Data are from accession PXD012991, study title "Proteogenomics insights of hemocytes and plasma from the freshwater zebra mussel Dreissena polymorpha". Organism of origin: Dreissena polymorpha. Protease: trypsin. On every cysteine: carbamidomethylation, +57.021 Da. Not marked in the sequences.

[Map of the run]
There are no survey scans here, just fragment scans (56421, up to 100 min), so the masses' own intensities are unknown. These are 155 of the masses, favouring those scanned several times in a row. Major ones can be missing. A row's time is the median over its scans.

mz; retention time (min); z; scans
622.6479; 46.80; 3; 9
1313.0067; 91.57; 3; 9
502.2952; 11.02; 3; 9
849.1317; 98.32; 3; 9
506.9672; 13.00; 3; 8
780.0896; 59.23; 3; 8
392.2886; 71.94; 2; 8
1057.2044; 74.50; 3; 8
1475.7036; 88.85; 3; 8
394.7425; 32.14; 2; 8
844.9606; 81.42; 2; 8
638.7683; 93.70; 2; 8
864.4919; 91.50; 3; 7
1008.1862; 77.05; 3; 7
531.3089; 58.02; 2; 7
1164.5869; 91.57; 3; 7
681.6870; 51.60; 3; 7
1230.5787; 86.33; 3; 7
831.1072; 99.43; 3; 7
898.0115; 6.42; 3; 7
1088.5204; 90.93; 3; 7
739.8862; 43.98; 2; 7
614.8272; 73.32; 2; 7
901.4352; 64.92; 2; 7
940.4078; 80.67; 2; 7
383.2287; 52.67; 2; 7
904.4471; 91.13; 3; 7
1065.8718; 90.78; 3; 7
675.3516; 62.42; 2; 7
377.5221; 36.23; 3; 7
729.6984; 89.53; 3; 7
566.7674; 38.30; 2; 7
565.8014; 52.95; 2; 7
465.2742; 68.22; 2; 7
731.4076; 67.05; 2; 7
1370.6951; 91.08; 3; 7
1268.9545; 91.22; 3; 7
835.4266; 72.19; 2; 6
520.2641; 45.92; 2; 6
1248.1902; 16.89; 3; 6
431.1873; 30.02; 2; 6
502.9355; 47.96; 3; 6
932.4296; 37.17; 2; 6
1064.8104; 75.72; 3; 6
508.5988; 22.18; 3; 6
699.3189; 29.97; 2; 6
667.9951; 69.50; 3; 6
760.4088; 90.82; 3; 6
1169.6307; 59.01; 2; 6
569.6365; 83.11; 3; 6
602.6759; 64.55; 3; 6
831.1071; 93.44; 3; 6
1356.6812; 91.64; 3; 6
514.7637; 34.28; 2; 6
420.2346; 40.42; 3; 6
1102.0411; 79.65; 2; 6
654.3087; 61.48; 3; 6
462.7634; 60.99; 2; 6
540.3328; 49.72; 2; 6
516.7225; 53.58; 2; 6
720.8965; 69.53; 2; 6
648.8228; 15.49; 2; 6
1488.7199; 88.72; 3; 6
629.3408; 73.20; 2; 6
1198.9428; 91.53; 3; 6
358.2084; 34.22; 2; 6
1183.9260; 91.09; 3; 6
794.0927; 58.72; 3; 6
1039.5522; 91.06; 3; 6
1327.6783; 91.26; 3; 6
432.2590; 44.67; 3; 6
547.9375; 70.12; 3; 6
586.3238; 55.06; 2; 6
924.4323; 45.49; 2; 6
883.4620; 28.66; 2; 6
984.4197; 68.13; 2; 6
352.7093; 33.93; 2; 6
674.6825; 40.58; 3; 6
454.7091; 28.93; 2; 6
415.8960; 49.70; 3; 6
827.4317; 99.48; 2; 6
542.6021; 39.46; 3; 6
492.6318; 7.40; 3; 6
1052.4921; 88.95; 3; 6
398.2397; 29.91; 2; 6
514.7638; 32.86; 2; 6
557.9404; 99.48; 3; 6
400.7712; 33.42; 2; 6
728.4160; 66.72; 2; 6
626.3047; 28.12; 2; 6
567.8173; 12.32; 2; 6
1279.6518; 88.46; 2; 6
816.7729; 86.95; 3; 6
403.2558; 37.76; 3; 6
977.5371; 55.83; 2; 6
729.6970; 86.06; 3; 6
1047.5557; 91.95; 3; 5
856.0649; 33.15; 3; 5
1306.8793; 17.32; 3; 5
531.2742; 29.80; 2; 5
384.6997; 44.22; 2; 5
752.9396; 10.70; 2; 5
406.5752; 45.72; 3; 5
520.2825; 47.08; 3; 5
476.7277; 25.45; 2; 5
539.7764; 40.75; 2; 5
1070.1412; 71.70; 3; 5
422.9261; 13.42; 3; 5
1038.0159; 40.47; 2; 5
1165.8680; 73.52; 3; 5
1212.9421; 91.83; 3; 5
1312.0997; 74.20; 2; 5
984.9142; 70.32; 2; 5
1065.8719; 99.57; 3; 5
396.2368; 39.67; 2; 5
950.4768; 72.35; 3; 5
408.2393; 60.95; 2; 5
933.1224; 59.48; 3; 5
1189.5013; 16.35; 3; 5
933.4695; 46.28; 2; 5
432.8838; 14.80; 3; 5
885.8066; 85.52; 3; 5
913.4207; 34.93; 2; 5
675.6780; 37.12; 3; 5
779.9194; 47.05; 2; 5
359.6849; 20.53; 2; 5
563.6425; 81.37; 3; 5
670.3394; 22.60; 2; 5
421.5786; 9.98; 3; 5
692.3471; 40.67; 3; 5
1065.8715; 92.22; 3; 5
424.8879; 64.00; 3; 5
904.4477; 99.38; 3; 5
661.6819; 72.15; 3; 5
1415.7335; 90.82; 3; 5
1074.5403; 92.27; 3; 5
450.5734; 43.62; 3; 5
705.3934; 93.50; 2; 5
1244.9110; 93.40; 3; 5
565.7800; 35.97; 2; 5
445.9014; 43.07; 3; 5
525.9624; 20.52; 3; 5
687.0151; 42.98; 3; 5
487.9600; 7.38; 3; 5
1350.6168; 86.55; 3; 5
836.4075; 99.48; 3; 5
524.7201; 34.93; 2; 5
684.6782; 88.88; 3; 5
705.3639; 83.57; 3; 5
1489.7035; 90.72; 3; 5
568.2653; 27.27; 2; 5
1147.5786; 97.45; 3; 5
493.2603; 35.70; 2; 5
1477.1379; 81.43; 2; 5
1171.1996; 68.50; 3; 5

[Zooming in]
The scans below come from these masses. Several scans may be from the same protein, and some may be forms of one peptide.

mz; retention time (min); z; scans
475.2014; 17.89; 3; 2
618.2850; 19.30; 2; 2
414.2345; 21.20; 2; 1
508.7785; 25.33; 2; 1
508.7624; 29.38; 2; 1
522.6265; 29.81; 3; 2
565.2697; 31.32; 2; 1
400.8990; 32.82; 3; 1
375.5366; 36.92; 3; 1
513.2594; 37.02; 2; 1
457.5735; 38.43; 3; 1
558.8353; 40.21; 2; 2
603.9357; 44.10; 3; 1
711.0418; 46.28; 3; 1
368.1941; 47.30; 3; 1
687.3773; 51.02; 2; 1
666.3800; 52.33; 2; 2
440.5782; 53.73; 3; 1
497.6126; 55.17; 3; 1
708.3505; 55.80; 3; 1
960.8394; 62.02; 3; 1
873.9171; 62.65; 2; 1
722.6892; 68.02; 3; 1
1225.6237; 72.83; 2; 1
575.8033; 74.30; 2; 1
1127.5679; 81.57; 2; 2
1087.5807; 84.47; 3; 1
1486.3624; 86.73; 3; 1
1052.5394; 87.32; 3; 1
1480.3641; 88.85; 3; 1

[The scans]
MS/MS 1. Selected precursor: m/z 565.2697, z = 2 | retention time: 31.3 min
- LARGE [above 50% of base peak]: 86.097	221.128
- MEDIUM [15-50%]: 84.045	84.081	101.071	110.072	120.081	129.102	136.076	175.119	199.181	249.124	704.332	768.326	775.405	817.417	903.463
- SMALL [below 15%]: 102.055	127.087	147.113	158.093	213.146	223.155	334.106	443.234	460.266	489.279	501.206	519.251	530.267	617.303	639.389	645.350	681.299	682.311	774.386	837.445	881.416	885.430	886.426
Annotated peaks:
y1 +R 175.119
y6 681.299
y7 +S 768.326
y8 +L 881.416
b2 +TF 249.124
y1-NH3 158.093
y5-CH4SO 530.267
y6-CH4SO 617.303
y7-CH4SO 704.332
y8-CH4SO 817.417
a2 221.128
L/I immonium 86.097
F immonium 120.081
Best hit: TFLSSGNTM[Oxidation]R
Probability: 90%
Source protein: Uncharacterized protein (DPMN_016832, A0A9D4NGC9)

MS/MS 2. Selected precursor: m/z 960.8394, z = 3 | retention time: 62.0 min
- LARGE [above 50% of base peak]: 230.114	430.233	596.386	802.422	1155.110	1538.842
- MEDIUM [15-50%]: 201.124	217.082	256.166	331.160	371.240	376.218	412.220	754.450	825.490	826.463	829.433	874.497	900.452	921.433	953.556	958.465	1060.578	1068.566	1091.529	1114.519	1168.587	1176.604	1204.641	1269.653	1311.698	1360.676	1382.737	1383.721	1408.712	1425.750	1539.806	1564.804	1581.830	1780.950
Annotated peaks: none
Best hit: none found

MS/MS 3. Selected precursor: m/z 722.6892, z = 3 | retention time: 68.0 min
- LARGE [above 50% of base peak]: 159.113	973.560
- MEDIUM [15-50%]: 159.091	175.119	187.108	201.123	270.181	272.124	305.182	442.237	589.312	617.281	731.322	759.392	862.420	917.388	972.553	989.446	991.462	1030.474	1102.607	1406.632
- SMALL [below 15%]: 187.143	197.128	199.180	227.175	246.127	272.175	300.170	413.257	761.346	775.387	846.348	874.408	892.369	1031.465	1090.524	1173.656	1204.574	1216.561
Annotated peaks:
y3 +ASK 305.182
y4 +H 442.237
y6 +WF 775.387
y7 +S 862.420
y8 +E 991.462
y9 +V 1090.524
y10 +N 1204.574
y12 +SD 1406.632
b2 +SV 187.108
a2 159.113
W immonium 159.091
Best hit: SVTSTLK[Carbamyl]SDNVESWFHASK
Probability: 85%
Source protein: Dolichyl-diphosphooligosaccharide--protein glycosyltransferase subunit 2 (DPMN_069810, A0A9D3YZQ2)

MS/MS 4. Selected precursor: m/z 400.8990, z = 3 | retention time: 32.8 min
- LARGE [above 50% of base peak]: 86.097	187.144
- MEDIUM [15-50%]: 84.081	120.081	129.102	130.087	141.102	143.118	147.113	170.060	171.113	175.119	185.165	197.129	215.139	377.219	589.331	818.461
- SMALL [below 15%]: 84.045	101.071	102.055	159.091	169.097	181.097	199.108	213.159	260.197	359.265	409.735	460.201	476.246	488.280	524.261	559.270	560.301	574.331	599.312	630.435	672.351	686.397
Annotated peaks:
y1 +K 147.113
y2 +L 260.197
y3 +V 359.265
y7 818.461
y7 2+ 409.735
y10 3+ +PTI 377.219
b2 +AP 169.097
y1-H2O 129.102
y1-NH3 130.087
a2 141.102
internal SEDK 460.201
E-H2O immonium 84.045
K-NH3 immonium 84.081
L/I immonium 86.097
E immonium 102.055
Best hit: APTISEDKVLK
Probability: 99%
Source protein: Dolichyl-diphosphooligosaccharide--protein glycosyltransferase subunit 2 (DPMN_069810, A0A9D3YZQ2)

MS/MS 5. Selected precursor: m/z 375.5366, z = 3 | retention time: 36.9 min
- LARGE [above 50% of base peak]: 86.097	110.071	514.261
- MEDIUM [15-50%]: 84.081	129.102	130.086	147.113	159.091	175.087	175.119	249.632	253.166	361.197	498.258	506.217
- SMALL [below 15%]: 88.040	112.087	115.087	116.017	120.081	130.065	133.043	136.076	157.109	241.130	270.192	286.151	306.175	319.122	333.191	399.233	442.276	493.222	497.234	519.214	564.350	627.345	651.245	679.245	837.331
Annotated peaks:
y1 +R 175.119
y2 +W 361.197
y3 +H 498.258
y3 2+ 249.632
y4 2+ +L 306.175
b2 +RE 286.151
b3 +I 399.233
b4 +D 514.261
b5 +L 627.345
y1-H2O 157.109
b4-NH3 497.234
L/I immonium 86.097
D immonium 88.040
H immonium 110.071
R-NH3 immonium 112.087
W immonium 159.091
Best hit: REIDLHWR
Probability: 99%
Source protein: non-specific serine/threonine protein kinase (DPMN_005434, A0A9D4MQ90)

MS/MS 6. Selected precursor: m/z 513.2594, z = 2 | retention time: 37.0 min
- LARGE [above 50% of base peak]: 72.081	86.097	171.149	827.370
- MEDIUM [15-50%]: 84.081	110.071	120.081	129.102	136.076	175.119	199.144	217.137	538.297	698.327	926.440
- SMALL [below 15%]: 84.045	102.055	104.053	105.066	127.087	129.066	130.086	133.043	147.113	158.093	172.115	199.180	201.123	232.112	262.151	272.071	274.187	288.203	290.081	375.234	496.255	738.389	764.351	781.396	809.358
Annotated peaks:
y1 +R 175.119
y2 +L 288.203
y3 +S 375.234
y4 +Y 538.297
y5 +C 698.327
y6 +E 827.370
y7 +V 926.440
b2 +VV 199.144
y1-NH3 158.093
y6-H2O 809.358
a2 171.149
internal SL 201.123
internal EC-H2O 272.071
internal EC 290.081
V immonium 72.081
E-H2O immonium 84.045
L/I immonium 86.097
E immonium 102.055
C(cam) immonium 133.043
Y immonium 136.076
Best hit: VVECYSLR
Probability: 99%
Source protein: non-specific serine/threonine protein kinase (DPMN_005434, A0A9D4MQ90)

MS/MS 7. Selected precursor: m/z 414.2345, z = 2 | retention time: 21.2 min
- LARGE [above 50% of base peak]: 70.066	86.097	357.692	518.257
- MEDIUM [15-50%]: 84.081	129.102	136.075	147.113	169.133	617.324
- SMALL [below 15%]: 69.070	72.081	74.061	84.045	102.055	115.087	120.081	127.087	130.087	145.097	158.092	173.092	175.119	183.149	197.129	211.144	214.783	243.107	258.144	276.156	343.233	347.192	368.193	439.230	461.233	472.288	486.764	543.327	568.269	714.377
Annotated peaks:
y1 +K 147.113
y2 +E 276.156
y3 +A 347.192
y4 +N 461.233
y5 +G 518.257
y6 +V 617.324
y7 +P 714.377
y7 2+ 357.692
b2 +LP 211.144
y1-H2O 129.102
y1-NH3 130.087
y2-H2O 258.144
a2 183.149
internal PV-CO 169.133
internal PV 197.129
internal GNA 243.107
internal PVGN 368.193
internal PVGNA 439.230
internal PVGNAE 568.269
P immonium 70.066
V immonium 72.081
E-H2O immonium 84.045
K-NH3 immonium 84.081
L/I immonium 86.097
E immonium 102.055
Best hit: LPVGNAEK
Probability: 99%
Source protein: Dolichyl-diphosphooligosaccharide--protein glycosyltransferase subunit 2 (DPMN_069810, A0A9D3YZQ2)

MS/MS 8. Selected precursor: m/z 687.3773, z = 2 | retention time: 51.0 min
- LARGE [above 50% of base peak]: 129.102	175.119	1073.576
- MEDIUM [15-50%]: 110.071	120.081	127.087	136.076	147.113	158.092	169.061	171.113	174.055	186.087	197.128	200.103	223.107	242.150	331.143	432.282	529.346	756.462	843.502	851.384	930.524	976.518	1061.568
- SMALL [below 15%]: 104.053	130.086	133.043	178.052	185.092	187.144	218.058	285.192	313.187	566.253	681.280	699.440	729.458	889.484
Annotated peaks:
y1 +K 147.113
y4 +ALT 432.282
y7 +PAV 699.440
y8 +G 756.462
y10 +SS 930.524
y11 +M 1061.568
b2 +IG 171.113
b3 +A 242.150
b4 +A 313.187
y1-H2O 129.102
y1-NH3 130.086
a4 285.192
internal GAA 200.103
internal GAAM 331.143
M immonium 104.053
Best hit: IGAAMSSGPAVALTK
Probability: 99%
Source protein: Tetraspanin (DPMN_190152, A0A9D4DVE7)

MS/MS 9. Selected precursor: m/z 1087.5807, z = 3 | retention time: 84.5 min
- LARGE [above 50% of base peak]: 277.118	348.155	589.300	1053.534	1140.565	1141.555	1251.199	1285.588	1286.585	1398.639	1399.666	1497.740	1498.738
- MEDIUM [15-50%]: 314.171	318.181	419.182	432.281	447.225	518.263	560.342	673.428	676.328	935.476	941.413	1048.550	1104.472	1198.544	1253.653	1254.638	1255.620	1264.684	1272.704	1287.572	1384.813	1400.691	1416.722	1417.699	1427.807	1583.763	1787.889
Annotated peaks: none
Best hit: no reliable match

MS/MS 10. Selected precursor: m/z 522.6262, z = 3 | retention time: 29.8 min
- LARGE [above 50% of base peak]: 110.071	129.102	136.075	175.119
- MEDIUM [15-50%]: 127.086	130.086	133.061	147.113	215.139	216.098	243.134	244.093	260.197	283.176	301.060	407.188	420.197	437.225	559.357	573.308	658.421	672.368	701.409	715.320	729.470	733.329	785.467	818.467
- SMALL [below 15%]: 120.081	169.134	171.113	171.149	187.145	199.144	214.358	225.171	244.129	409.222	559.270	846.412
Annotated peaks:
y1 +K 147.113
y2 +L 260.197
y7 818.467
b4 437.225
y1-H2O 129.102
y1-NH3 130.086
b4-NH3 420.197
b8-H2O 2+ 409.222
H immonium 110.071
Best hit: HGK[Carbamyl]APTISEDKVLK
Probability: 30%
Could also be: [Carbamyl]-HGKAPTISEDKVLK (prob. 5%)
Source protein: Dolichyl-diphosphooligosaccharide--protein glycosyltransferase subunit 2 (DPMN_069810, A0A9D3YZQ2), if the peptide is right

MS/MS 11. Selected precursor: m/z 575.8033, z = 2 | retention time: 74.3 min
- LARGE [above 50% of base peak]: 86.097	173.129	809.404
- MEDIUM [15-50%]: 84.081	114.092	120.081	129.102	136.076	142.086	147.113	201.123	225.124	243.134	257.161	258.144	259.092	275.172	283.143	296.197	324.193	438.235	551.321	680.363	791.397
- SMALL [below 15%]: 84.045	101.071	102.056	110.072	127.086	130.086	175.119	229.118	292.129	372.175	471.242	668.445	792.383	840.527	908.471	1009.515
Annotated peaks:
y1 +K 147.113
y2 +Q 275.172
y3 +Y 438.235
y4 +L 551.321
y5 +E 680.363
y6 +E 809.404
y7 +V 908.471
y8 +T 1009.515
b1 +[Acetyl]-V 142.086
b2 +T 243.134
b4 +VE 471.242
y1-H2O 129.102
y1-NH3 130.086
y2-H2O 257.161
y2-NH3 258.144
y6-H2O 791.397
y6-NH3 792.383
b2-H2O 225.124
b3-H2O 324.193
a1 114.092
internal TV-CO 173.129
internal TV 201.123
internal VE 229.118
internal EE 259.092
internal YQ 292.129
internal EEL 372.175
E-H2O immonium 84.045
K-NH3 immonium 84.081
L/I immonium 86.097
Q immonium 101.071
E immonium 102.056
Y immonium 136.076
Best hit: [Acetyl]-VTVEELYQK
Probability: 99%
Source protein: Apoptosis inhibitor 5 (DPMN_007104, A0A9D4RW05)

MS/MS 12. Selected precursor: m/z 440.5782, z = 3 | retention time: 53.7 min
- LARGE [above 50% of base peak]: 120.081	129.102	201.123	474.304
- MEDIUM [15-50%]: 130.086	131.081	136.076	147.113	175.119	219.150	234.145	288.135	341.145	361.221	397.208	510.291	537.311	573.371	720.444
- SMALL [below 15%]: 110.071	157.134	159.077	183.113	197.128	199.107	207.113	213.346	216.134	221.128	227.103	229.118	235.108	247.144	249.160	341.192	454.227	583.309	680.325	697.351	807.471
Annotated peaks:
y1 +K 147.113
y2 +S 234.145
y3 +Y 397.208
y3 2+ 199.107
y4 +L 510.291
b2 +DL 229.118
b5 +KPE 583.309
b6 +N 697.351
y1-H2O 129.102
y1-NH3 130.086
y2-H2O 216.134
b6-NH3 680.325
a2 201.123
internal PEN 341.145
internal PENL 454.227
Y immonium 136.076
Best hit: DLKPENLLYSK
Probability: 99%
Source protein: non-specific serine/threonine protein kinase (DPMN_005434, A0A9D4MQ90)

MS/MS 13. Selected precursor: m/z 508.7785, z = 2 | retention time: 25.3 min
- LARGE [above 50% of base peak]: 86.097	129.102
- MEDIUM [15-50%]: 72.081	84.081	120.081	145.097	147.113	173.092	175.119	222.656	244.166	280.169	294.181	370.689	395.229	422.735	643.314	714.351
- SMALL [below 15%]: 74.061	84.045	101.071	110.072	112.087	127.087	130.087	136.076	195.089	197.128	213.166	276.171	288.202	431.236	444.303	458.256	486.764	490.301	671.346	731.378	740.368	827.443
Annotated peaks:
y1 +R 175.119
y3 +IR 444.303
y4 2+ +D 280.169
y6 +GD 731.378
y7 2+ +L 422.735
y8 2+ +A 458.256
b2 +TA 173.092
y6-NH3 714.351
y7-NH3 827.443
a1 74.061
a2 145.097
L/I immonium 86.097
R-NH3 immonium 112.087
Best hit: TALGDDIRR
Probability: 99%
Source protein: PB1 domain-containing protein (DPMN_051211, A0A9D4CJ14)

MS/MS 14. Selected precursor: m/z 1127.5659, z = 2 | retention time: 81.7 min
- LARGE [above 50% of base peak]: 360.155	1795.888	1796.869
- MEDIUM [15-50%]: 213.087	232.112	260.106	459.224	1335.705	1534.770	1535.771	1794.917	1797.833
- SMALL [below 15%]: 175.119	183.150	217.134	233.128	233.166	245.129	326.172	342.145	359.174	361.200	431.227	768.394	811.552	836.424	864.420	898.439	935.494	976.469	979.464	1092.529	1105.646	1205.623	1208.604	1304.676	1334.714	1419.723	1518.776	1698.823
Annotated peaks:
y1 +R 175.119
y7 836.424
y8 +V 935.494
y10 +CL 1208.604
y13 +PTQ[Deamidated] 1535.771
y14 +Y 1698.823
y15 +P 1795.888
y15 2+ 898.439
b2 +DP 213.087
b3 +F 360.155
b4 +V 459.224
b3-H2O 342.145
a4 431.227
internal PF-CO 217.134
internal PF 245.129
Best hit: DPFVPYPTQ[Deamidated]CLVFSEGQLR
Probability: 80%
Could also be: DPFVPYPTQCLVFSEGQLR at M+1 (prob. 5%)
Source protein: Protein FAM91A1 (DPMN_090998, A0A9D4KZP2)

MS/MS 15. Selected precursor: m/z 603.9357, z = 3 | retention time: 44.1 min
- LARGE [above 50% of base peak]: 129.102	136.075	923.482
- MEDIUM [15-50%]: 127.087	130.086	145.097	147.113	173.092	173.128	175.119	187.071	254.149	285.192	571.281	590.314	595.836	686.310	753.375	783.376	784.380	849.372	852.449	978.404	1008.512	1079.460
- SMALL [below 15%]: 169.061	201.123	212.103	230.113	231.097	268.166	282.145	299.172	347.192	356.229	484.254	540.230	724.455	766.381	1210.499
Annotated peaks:
y1 +K 147.113
y3 +AE 347.192
y4 +H 484.254
y5 +S 571.281
y6 +D 686.310
y7 +Y 849.372
y8 +E 978.404
y9 +T 1079.460
y9 2+ 540.230
y10 +M 1210.499
b2 +EG 187.071
y1-H2O 129.102
y1-NH3 130.086
b2-H2O 169.061
b3-H2O 282.145
internal GLQ 299.172
Y immonium 136.075
Best hit: EGLQTAMTEYDSHAEK
Probability: 99%
Source protein: Tetraspanin (DPMN_190152, A0A9D4DVE7)

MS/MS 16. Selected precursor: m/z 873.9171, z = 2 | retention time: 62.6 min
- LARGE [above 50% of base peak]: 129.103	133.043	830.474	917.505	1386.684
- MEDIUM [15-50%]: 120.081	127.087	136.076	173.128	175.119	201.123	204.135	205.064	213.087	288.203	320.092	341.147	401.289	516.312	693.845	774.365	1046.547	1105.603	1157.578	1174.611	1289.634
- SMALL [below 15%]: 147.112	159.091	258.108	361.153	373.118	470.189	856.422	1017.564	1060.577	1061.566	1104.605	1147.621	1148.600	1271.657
Annotated peaks:
y1 +R 175.119
y2 +L 288.203
y3 +L 401.289
y4 +D 516.312
y8 830.474
y9 +S 917.505
y10 +E 1046.547
y11 +Q 1174.611
y12 +D 1289.634
y13 +P 1386.684
y13 2+ 693.845
b2 +SL 201.123
b3 +C 361.153
y11-NH3 1157.578
a2 173.128
internal PD 213.087
internal QE 258.108
internal PDQ 341.147
internal CPD 373.118
internal PDQE 470.189
C(cam) immonium 133.043
Best hit: SLCPDQESGSAVDLLR
Probability: 99%
Source protein: Protein FAM91A1 (DPMN_090998, A0A9D4KZP2)

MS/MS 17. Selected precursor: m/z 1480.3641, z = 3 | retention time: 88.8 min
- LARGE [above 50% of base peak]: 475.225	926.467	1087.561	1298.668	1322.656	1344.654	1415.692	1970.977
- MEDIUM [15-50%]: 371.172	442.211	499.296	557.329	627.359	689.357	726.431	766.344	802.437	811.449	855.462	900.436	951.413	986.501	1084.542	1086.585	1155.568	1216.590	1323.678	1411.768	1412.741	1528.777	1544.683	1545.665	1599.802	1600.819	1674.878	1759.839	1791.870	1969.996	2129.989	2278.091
Annotated peaks:
y4 499.296
y5 +Q 627.359
y6 +V 726.431
y7 +E 855.462
y8 +M 986.501
y9 +T 1087.561
y10 +E 1216.590
y11 +Q 1344.654
y12 +A 1415.692
y13 +L 1528.777
y14 +A 1599.802
y15 +C 1759.839
y17 +PL 1969.996
y18 +C 2129.989
b7 811.449
b8 +D 926.467
b10 +GT 1084.542
b11 +A 1155.568
b14 +CND 1544.683
b17-NH3 2+ 951.413
internal CPL 371.172
internal PLCA 442.211
y14 M+1 1600.819
Best hit: IREQNGIDGTACNDCLTIMFCPLCALAQETMEVQNIPR
Probability: 90%
Source protein: Uncharacterized protein (DPMN_188358, A0A9D4I9V3)

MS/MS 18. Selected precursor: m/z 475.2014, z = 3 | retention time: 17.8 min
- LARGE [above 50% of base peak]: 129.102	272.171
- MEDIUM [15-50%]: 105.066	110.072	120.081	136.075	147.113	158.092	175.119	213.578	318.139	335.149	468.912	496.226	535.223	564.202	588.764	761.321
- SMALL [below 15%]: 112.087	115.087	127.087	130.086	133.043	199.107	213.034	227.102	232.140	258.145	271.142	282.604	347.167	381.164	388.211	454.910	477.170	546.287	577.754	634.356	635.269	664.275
Annotated peaks:
y1 +R 175.119
y2 +C 335.149
y4 +AE 535.223
y5 +E 664.275
y6 +P 761.321
y6 2+ 381.164
y9 2+ +CRV 588.764
b4 564.202
b4 2+ 282.604
y1-NH3 158.092
internal CCR 477.170
R-NH3 immonium 112.087
C(cam) immonium 133.043
Best hit: SCCRVPEAECR
Probability: 99%
Source protein: Tetraspanin (DPMN_190152, A0A9D4DVE7)

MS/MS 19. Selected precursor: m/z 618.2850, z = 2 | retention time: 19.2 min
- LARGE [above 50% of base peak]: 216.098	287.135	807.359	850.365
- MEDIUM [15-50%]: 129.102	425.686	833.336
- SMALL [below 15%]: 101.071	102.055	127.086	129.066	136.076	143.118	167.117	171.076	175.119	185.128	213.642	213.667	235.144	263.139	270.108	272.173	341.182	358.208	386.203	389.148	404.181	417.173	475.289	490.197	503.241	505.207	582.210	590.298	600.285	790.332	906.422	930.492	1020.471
Annotated peaks:
y1 +R 175.119
y4 +SCC 582.210
y6 +PK[Carbamyl] 850.365
y6 2+ 425.686
y8 +AV 1020.471
b2 +TN 216.098
b3 +A 287.135
b4 +V 386.203
y6-NH3 833.336
y6-NH3 2+ 417.173
b3-NH3 270.108
a4 358.208
Best hit: TNAVPK[Carbamyl]SCCR
Probability: 90%
Source protein: Tetraspanin (DPMN_190152, A0A9D4DVE7)

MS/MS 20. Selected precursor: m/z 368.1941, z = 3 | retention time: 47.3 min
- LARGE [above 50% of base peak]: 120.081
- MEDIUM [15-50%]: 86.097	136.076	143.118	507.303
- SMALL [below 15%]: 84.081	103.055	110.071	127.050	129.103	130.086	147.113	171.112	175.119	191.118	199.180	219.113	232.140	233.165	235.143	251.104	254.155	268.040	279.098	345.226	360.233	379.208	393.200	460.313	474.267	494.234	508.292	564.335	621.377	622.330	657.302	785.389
Annotated peaks:
y1 +K 147.113
y3 +GR 360.233
y4 +F 507.303
y4 2+ 254.155
y5 +D 622.330
y6 +Y 785.389
y6 2+ 393.200
b2 +FA 219.113
y1-H2O 129.103
y1-NH3 130.086
a2 191.118
internal AV-CO 143.118
internal AV 171.112
internal YD-CO 251.104
internal YD 279.098
K-NH3 immonium 84.081
F immonium 120.081
Y immonium 136.076
Best hit: FAVYDFGRK
Probability: 99%
Source protein: Mitochondrial dicarboxylate carrier (DPMN_027166, A0A9D4RD79)

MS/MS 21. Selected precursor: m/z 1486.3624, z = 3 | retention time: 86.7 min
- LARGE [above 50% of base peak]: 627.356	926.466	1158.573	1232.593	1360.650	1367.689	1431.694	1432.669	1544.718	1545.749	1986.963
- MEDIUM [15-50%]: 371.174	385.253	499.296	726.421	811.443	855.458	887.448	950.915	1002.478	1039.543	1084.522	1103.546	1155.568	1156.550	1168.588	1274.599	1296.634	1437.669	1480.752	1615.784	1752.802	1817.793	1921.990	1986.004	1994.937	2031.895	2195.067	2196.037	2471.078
Annotated peaks:
y3 +IPR 385.253
y4 +N 499.296
y5 +Q 627.356
y6 +V 726.421
y7 +E 855.458
y9 +TM[Oxidation] 1103.546
y10 +E 1232.593
y11 +Q 1360.650
y12 +A 1431.694
y14 +AL 1615.784
y17 +PLC 1986.004
b7 811.443
b8 +D 926.466
b10 +GT 1084.522
b11 +A 1155.568
b16 1817.793
b18 +TI 2031.895
y9-CH4SO 1039.543
y10-CH4SO 1168.588
y12-CH4SO 1367.689
b17-H2O 2+ 950.915
internal CPL 371.174
Best hit: IREQNGIDGTACNDCLTIMFCPLCALAQETM[Oxidation]EVQNIPR at M+2
Probability: 85%
Source protein: Uncharacterized protein (DPMN_188358, A0A9D4I9V3)

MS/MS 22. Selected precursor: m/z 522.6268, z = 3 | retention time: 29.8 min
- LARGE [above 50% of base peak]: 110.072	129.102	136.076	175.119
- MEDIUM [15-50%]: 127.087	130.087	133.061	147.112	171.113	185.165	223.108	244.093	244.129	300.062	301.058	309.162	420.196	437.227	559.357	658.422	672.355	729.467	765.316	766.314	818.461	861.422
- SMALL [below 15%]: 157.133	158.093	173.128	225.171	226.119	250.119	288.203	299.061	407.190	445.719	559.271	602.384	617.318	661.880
Annotated peaks:
y1 +K 147.112
y5 602.384
y7 +SE 818.461
b4 437.227
y1-H2O 129.102
y1-NH3 130.087
b4-NH3 420.196
b6-H2O 617.318
b6-H2O 2+ 309.162
H immonium 110.072
Best hit: HGK[Carbamyl]APTISEDKVLK
Probability: 35%
Source protein: Dolichyl-diphosphooligosaccharide--protein glycosyltransferase subunit 2 (DPMN_069810, A0A9D3YZQ2), if the peptide is right

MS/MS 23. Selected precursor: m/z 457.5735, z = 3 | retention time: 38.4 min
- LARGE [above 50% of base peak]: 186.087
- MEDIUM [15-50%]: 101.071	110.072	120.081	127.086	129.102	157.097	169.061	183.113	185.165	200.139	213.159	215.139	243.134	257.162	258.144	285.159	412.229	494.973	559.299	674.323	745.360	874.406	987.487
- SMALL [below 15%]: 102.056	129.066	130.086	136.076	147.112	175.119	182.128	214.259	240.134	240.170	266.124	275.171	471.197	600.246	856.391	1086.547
Annotated peaks:
y1 +K 147.112
y2 +Q 275.171
y3 +H 412.229
y4 +F 559.299
y5 +D 674.323
y6 +A 745.360
y7 +E 874.406
y8 +L 987.487
y9 +V 1086.547
b2 +VG 157.097
b3 +Q 285.159
y1-NH3 130.086
y2-NH3 258.144
y7-H2O 856.391
a2 129.102
a3 257.162
internal VL-CO 185.165
internal GQ 186.087
internal VL 213.159
internal LE-CO 215.139
internal LE 243.134
internal HQ 266.124
internal ADFH 471.197
Q immonium 101.071
E immonium 102.056
H immonium 110.072
F immonium 120.081
Best hit: VGQVLEADFHQK
Probability: 99%
Source protein: Dolichyl-diphosphooligosaccharide--protein glycosyltransferase subunit 2 (DPMN_069810, A0A9D3YZQ2)

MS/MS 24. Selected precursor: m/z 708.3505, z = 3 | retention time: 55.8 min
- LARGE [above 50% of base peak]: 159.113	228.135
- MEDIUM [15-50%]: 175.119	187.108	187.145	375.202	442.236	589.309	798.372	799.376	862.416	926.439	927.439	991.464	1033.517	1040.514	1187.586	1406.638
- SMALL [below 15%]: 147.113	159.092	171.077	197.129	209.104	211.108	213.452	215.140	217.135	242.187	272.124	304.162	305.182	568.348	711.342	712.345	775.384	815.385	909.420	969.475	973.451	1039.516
Compared with scan 3, the neutral mass is about 43.02 Da lighter. The peaks in common include that scan's b2, y3, y4, y6, y7, y8 and y12.
Annotated peaks:
y1 +K 147.113
y3 +AS 305.182
y4 +H 442.236
y6 +WF 775.384
y7 +S 862.416
y8 +E 991.464
y12 1406.638
b2 +SV 187.108
b6 589.309
b10 1033.517
y8-H2O 973.451
a2 159.113
W immonium 159.092
Best hit: SVTSTLKSDNVESWFHASK
Probability: 99%
Source protein: Dolichyl-diphosphooligosaccharide--protein glycosyltransferase subunit 2 (DPMN_069810, A0A9D3YZQ2)

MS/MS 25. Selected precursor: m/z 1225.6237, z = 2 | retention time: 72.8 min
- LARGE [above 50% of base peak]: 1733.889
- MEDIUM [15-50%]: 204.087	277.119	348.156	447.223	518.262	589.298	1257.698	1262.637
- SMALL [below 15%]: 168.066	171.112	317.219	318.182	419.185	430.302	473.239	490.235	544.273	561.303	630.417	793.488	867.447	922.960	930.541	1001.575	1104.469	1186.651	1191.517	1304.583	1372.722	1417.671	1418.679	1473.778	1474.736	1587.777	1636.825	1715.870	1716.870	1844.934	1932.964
Annotated peaks:
y3 +GLK 317.219
y4 +L 430.302
y6 +SI 630.417
y7 +Y 793.488
y8 +H 930.541
y9 +A 1001.575
y11 +AN 1186.651
y12 +A 1257.698
y13 +D 1372.722
y14 +T 1473.778
y15 +Y 1636.825
y16 +P 1733.889
y16 2+ 867.447
y18 +AQ 1932.964
b2 +AV 171.112
b3 +F 318.182
b4 +E 447.223
b5 +A 518.262
b6 +A 589.298
y16-H2O 1715.870
y16-NH3 1716.870
y17-NH3 1844.934
y17-NH3 2+ 922.960
a6 561.303
internal FE 277.119
internal FEA 348.156
Best hit: AVFEAAQPYTDAANAHYSILGLK
Probability: 99%
Source protein: Dolichyl-diphosphooligosaccharide--protein glycosyltransferase subunit 2 (DPMN_069810, A0A9D3YZQ2)

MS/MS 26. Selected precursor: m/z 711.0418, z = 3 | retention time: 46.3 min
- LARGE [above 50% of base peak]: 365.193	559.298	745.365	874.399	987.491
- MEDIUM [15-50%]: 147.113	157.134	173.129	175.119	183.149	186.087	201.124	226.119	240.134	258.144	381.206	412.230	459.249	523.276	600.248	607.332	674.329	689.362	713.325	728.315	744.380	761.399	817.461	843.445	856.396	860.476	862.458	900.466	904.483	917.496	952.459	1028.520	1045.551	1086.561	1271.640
Against scan 23, the neutral mass is about 760.40 Da heavier. Recurring here: scan 23's y1, y3, y4, y5, y6, y7, y8 and y9. Moved by the same mass: that scan's b2 to 917.496 (b8 here), b3 to 1045.551 (b9 here).
Annotated peaks:
y1 +K 147.113
y3 +HQ 412.230
y4 +F 559.298
y5 +D 674.329
y6 +A 745.365
y7 +E 874.399
y8 +L 987.491
y9 +V 1086.561
y11 +GQ 1271.640
b3 +VQH 365.193
b6 +PQK[Carbamyl] 761.399
b6 2+ 381.206
b7 +V 860.476
b8 +G 917.496
b8 2+ 459.249
b9 +Q 1045.551
b9 2+ 523.276
y2-NH3 258.144
y7-H2O 856.396
b6-NH3 744.380
b7-NH3 843.445
b8-NH3 900.466
b9-NH3 1028.520
internal GQ 186.087
internal PQ 226.119
Best hit: VQHPQK[Carbamyl]VGQVLEADFHQK
Probability: 85%
Source protein: Dolichyl-diphosphooligosaccharide--protein glycosyltransferase subunit 2 (DPMN_069810, A0A9D3YZQ2)

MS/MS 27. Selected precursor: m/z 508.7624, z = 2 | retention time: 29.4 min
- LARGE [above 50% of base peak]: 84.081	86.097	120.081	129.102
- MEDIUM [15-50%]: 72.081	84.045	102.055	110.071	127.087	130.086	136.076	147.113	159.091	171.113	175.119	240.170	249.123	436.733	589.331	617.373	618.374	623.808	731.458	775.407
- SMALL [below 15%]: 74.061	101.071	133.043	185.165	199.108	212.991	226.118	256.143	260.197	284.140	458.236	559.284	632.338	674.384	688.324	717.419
Annotated peaks:
y1 +K 147.113
y5 632.338
y7 2+ +PW 458.236
b2 +TP 199.108
y1-H2O 129.102
y1-NH3 130.086
a1 74.061
a2 171.113
Q-NH3 immonium 84.045
K-NH3 immonium 84.081
Q immonium 101.071
W immonium 159.091
Best hit: TPWADK[Carbamyl]QK
Probability: 65%
Source protein: Tetraspanin (DPMN_190152, A0A9D4DVE7), if the peptide is right

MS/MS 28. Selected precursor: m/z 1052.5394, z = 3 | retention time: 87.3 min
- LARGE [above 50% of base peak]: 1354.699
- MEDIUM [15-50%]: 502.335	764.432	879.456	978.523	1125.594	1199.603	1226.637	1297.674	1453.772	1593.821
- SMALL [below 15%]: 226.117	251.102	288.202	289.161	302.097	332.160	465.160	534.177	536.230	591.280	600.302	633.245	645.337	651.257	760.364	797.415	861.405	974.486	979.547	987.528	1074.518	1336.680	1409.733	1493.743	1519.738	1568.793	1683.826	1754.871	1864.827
Annotated peaks:
y2 +NR 289.161
y5 +LQD 645.337
y6 +D 760.364
y7 +T 861.405
y8 +L 974.486
y10 +PQ 1199.603
y10 2+ 600.302
y12 +PL 1409.733
y14 +PS 1593.821
y14 2+ 797.415
b9 1074.518
y27-NH3 2+ 1519.738
Best hit: VWADEFVNLTGETVPSPLPQLTDLQDNR at M+1
Probability: 90%
Source protein: CCHC-type domain-containing protein (DPMN_097485, A0A9D4R4S6)

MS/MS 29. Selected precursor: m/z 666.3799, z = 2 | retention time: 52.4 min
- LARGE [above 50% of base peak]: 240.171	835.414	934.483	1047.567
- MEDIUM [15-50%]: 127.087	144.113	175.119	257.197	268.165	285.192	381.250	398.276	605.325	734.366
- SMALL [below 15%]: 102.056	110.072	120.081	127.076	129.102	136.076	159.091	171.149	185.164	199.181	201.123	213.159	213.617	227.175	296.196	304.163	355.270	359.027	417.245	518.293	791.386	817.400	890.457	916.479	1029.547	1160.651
Annotated peaks:
y8 934.483
y9 +L 1047.567
b3 +KGV 285.192
b4 +L 398.276
b8 916.479
y1-H2O 129.102
b3-NH3 268.165
b4-NH3 381.250
a3 257.197
internal VL-CO 185.164
internal VL 213.159
Best hit: KGVLNCLMIGVK
Probability: 65%
Source protein: Mab-21-like HhH/H2TH-like domain-containing protein (DPMN_064428, A0A9D4CDF9), if the peptide is right

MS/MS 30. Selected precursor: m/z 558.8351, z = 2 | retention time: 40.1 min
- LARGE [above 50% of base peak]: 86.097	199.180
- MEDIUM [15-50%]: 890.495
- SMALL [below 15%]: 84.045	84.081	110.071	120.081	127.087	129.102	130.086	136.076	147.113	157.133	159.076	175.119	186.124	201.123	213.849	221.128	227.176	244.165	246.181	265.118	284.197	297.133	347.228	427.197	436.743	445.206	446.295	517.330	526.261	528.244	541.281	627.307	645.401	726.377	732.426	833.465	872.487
Annotated peaks:
y1 +K 147.113
y2 +V 246.181
y3 +T 347.228
y4 +V 446.295
y5 +A 517.330
y7 +GA 645.401
y8 +S 732.426
y9 +T 833.465
y10 +G 890.495
b2 +LI 227.176
b3 +G 284.197
y1-H2O 129.102
y1-NH3 130.086
y10-H2O 872.487
y10-H2O 2+ 436.743
a2 199.180
internal GT 159.076
internal VT 201.123
K-NH3 immonium 84.081
L/I immonium 86.097
Best hit: LIGTSGAAVTVK
Probability: 99%
Source protein: Dolichyl-diphosphooligosaccharide--protein glycosyltransferase subunit 2 (DPMN_069810, A0A9D3YZQ2)

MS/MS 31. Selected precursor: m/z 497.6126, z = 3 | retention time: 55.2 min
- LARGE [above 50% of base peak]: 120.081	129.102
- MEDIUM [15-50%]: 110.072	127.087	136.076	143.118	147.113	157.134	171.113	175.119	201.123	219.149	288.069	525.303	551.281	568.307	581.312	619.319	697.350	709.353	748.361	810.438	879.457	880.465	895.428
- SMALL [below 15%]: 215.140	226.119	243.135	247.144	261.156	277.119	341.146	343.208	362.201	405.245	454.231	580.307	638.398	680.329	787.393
Annotated peaks:
y1 +K 147.113
y3 +SK[Carbamyl] 405.245
y4 +Y 568.307
b6 697.350
b7 +L 810.438
y1-H2O 129.102
y4-NH3 551.281
b6-NH3 680.329
a2 201.123
internal PEN 341.146
internal PENL 454.231
Y immonium 136.076
Best hit: DLKPENLLYSK[Carbamyl]K
Probability: 40%
Source protein: non-specific serine/threonine protein kinase (DPMN_005434, A0A9D4MQ90), if the peptide is right

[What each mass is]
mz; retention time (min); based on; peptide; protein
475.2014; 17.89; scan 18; SCCRVPEAECR; Tetraspanin (A0A9D4DVE7)
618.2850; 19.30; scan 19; TNAVPK[Carbamyl]SCCR; Tetraspanin (A0A9D4DVE7)
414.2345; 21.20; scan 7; LPVGNAEK; Dolichyl-diphosphooligosaccharide--protein glycosyltransferase subunit 2 (A0A9D3YZQ2)
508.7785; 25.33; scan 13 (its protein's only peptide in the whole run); TALGDDIRR; PB1 domain-containing protein (A0A9D4CJ14) (rests on one peptide)
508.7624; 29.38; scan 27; TPWADK[Carbamyl]QK (uncertain); Tetraspanin (A0A9D4DVE7), if the peptide is right
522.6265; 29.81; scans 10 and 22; HGK[Carbamyl]APTISEDKVLK (only a guess); Dolichyl-diphosphooligosaccharide--protein glycosyltransferase subunit 2 (A0A9D3YZQ2), if the peptide is right
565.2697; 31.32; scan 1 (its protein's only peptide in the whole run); TFLSSGNTM[Oxidation]R; Uncharacterized protein (A0A9D4NGC9) (rests on one peptide)
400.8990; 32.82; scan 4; APTISEDKVLK; Dolichyl-diphosphooligosaccharide--protein glycosyltransferase subunit 2 (A0A9D3YZQ2)
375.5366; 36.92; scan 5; REIDLHWR; non-specific serine/threonine protein kinase (A0A9D4MQ90)
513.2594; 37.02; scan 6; VVECYSLR; non-specific serine/threonine protein kinase (A0A9D4MQ90)
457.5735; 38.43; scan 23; VGQVLEADFHQK; Dolichyl-diphosphooligosaccharide--protein glycosyltransferase subunit 2 (A0A9D3YZQ2)
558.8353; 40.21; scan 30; LIGTSGAAVTVK; Dolichyl-diphosphooligosaccharide--protein glycosyltransferase subunit 2 (A0A9D3YZQ2)
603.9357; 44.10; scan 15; EGLQTAMTEYDSHAEK; Tetraspanin (A0A9D4DVE7)
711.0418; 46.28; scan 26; VQHPQK[Carbamyl]VGQVLEADFHQK; Dolichyl-diphosphooligosaccharide--protein glycosyltransferase subunit 2 (A0A9D3YZQ2)
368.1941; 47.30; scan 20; FAVYDFGRK; Mitochondrial dicarboxylate carrier (A0A9D4RD79)
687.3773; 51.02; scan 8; IGAAMSSGPAVALTK; Tetraspanin (A0A9D4DVE7)
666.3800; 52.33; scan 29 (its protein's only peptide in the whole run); KGVLNCLMIGVK (uncertain); Mab-21-like HhH/H2TH-like domain-containing protein (A0A9D4CDF9), if the peptide is right (rests on one peptide)
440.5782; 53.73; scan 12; DLKPENLLYSK; non-specific serine/threonine protein kinase (A0A9D4MQ90)
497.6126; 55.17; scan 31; DLKPENLLYSK[Carbamyl]K (only a guess); non-specific serine/threonine protein kinase (A0A9D4MQ90), if the peptide is right
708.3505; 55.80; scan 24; SVTSTLKSDNVESWFHASK; Dolichyl-diphosphooligosaccharide--protein glycosyltransferase subunit 2 (A0A9D3YZQ2)
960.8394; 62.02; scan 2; unknown; -
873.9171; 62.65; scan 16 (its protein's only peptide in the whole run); SLCPDQESGSAVDLLR; Protein FAM91A1 (A0A9D4KZP2) (rests on one peptide)
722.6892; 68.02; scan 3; SVTSTLK[Carbamyl]SDNVESWFHASK; Dolichyl-diphosphooligosaccharide--protein glycosyltransferase subunit 2 (A0A9D3YZQ2)
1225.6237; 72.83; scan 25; AVFEAAQPYTDAANAHYSILGLK; Dolichyl-diphosphooligosaccharide--protein glycosyltransferase subunit 2 (A0A9D3YZQ2)
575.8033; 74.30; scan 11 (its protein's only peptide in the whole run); [Acetyl]-VTVEELYQK; Apoptosis inhibitor 5 (A0A9D4RW05) (rests on one peptide)
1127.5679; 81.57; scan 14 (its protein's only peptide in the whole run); DPFVPYPTQ[Deamidated]CLVFSEGQLR (uncertain); Protein FAM91A1 (A0A9D4KZP2) (rests on one peptide)
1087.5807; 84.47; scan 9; unknown; -
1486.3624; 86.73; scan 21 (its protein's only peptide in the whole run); IREQNGIDGTACNDCLTIMFCPLCALAQETM[Oxidation]EVQNIPR at M+2; Uncharacterized protein (A0A9D4I9V3) (rests on one peptide)
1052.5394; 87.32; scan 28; VWADEFVNLTGETVPSPLPQLTDLQDNR at M+1; CCHC-type domain-containing protein (A0A9D4R4S6)
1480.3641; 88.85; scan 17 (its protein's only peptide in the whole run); IREQNGIDGTACNDCLTIMFCPLCALAQETMEVQNIPR; Uncharacterized protein (A0A9D4I9V3) (rests on one peptide)

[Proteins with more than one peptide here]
- Scans 3, 4, 7, 23, 24, 25, 26 and 30: 7 peptides of Dolichyl-diphosphooligosaccharide--protein glycosyltransferase subunit 2 (DPMN_069810, A0A9D3YZQ2). These scans cover residues 36-58, 73-91, 101-108, 222-232, 360-371 and 399-416 of its 501 residues. Scans 10 and 22 may belong here too.
- Scans 5, 6 and 12: 3 peptides of non-specific serine/threonine protein kinase (DPMN_005434, A0A9D4MQ90). These scans cover residues 39-46, 64-71 and 147-157 of its 367 residues. Scan 31 may belong here too.
- Scans 8, 15, 18 and 19: 4 peptides of Tetraspanin (DPMN_190152, A0A9D4DVE7). These scans cover residues 6-20, 126-141 and 178-194 of its 263 residues. Scan 27 may belong here too.
- Scans 14 and 16: 2 peptides of Protein FAM91A1 (DPMN_090998, A0A9D4KZP2). These scans cover residues 456-471 and 828-846 of its 851 residues.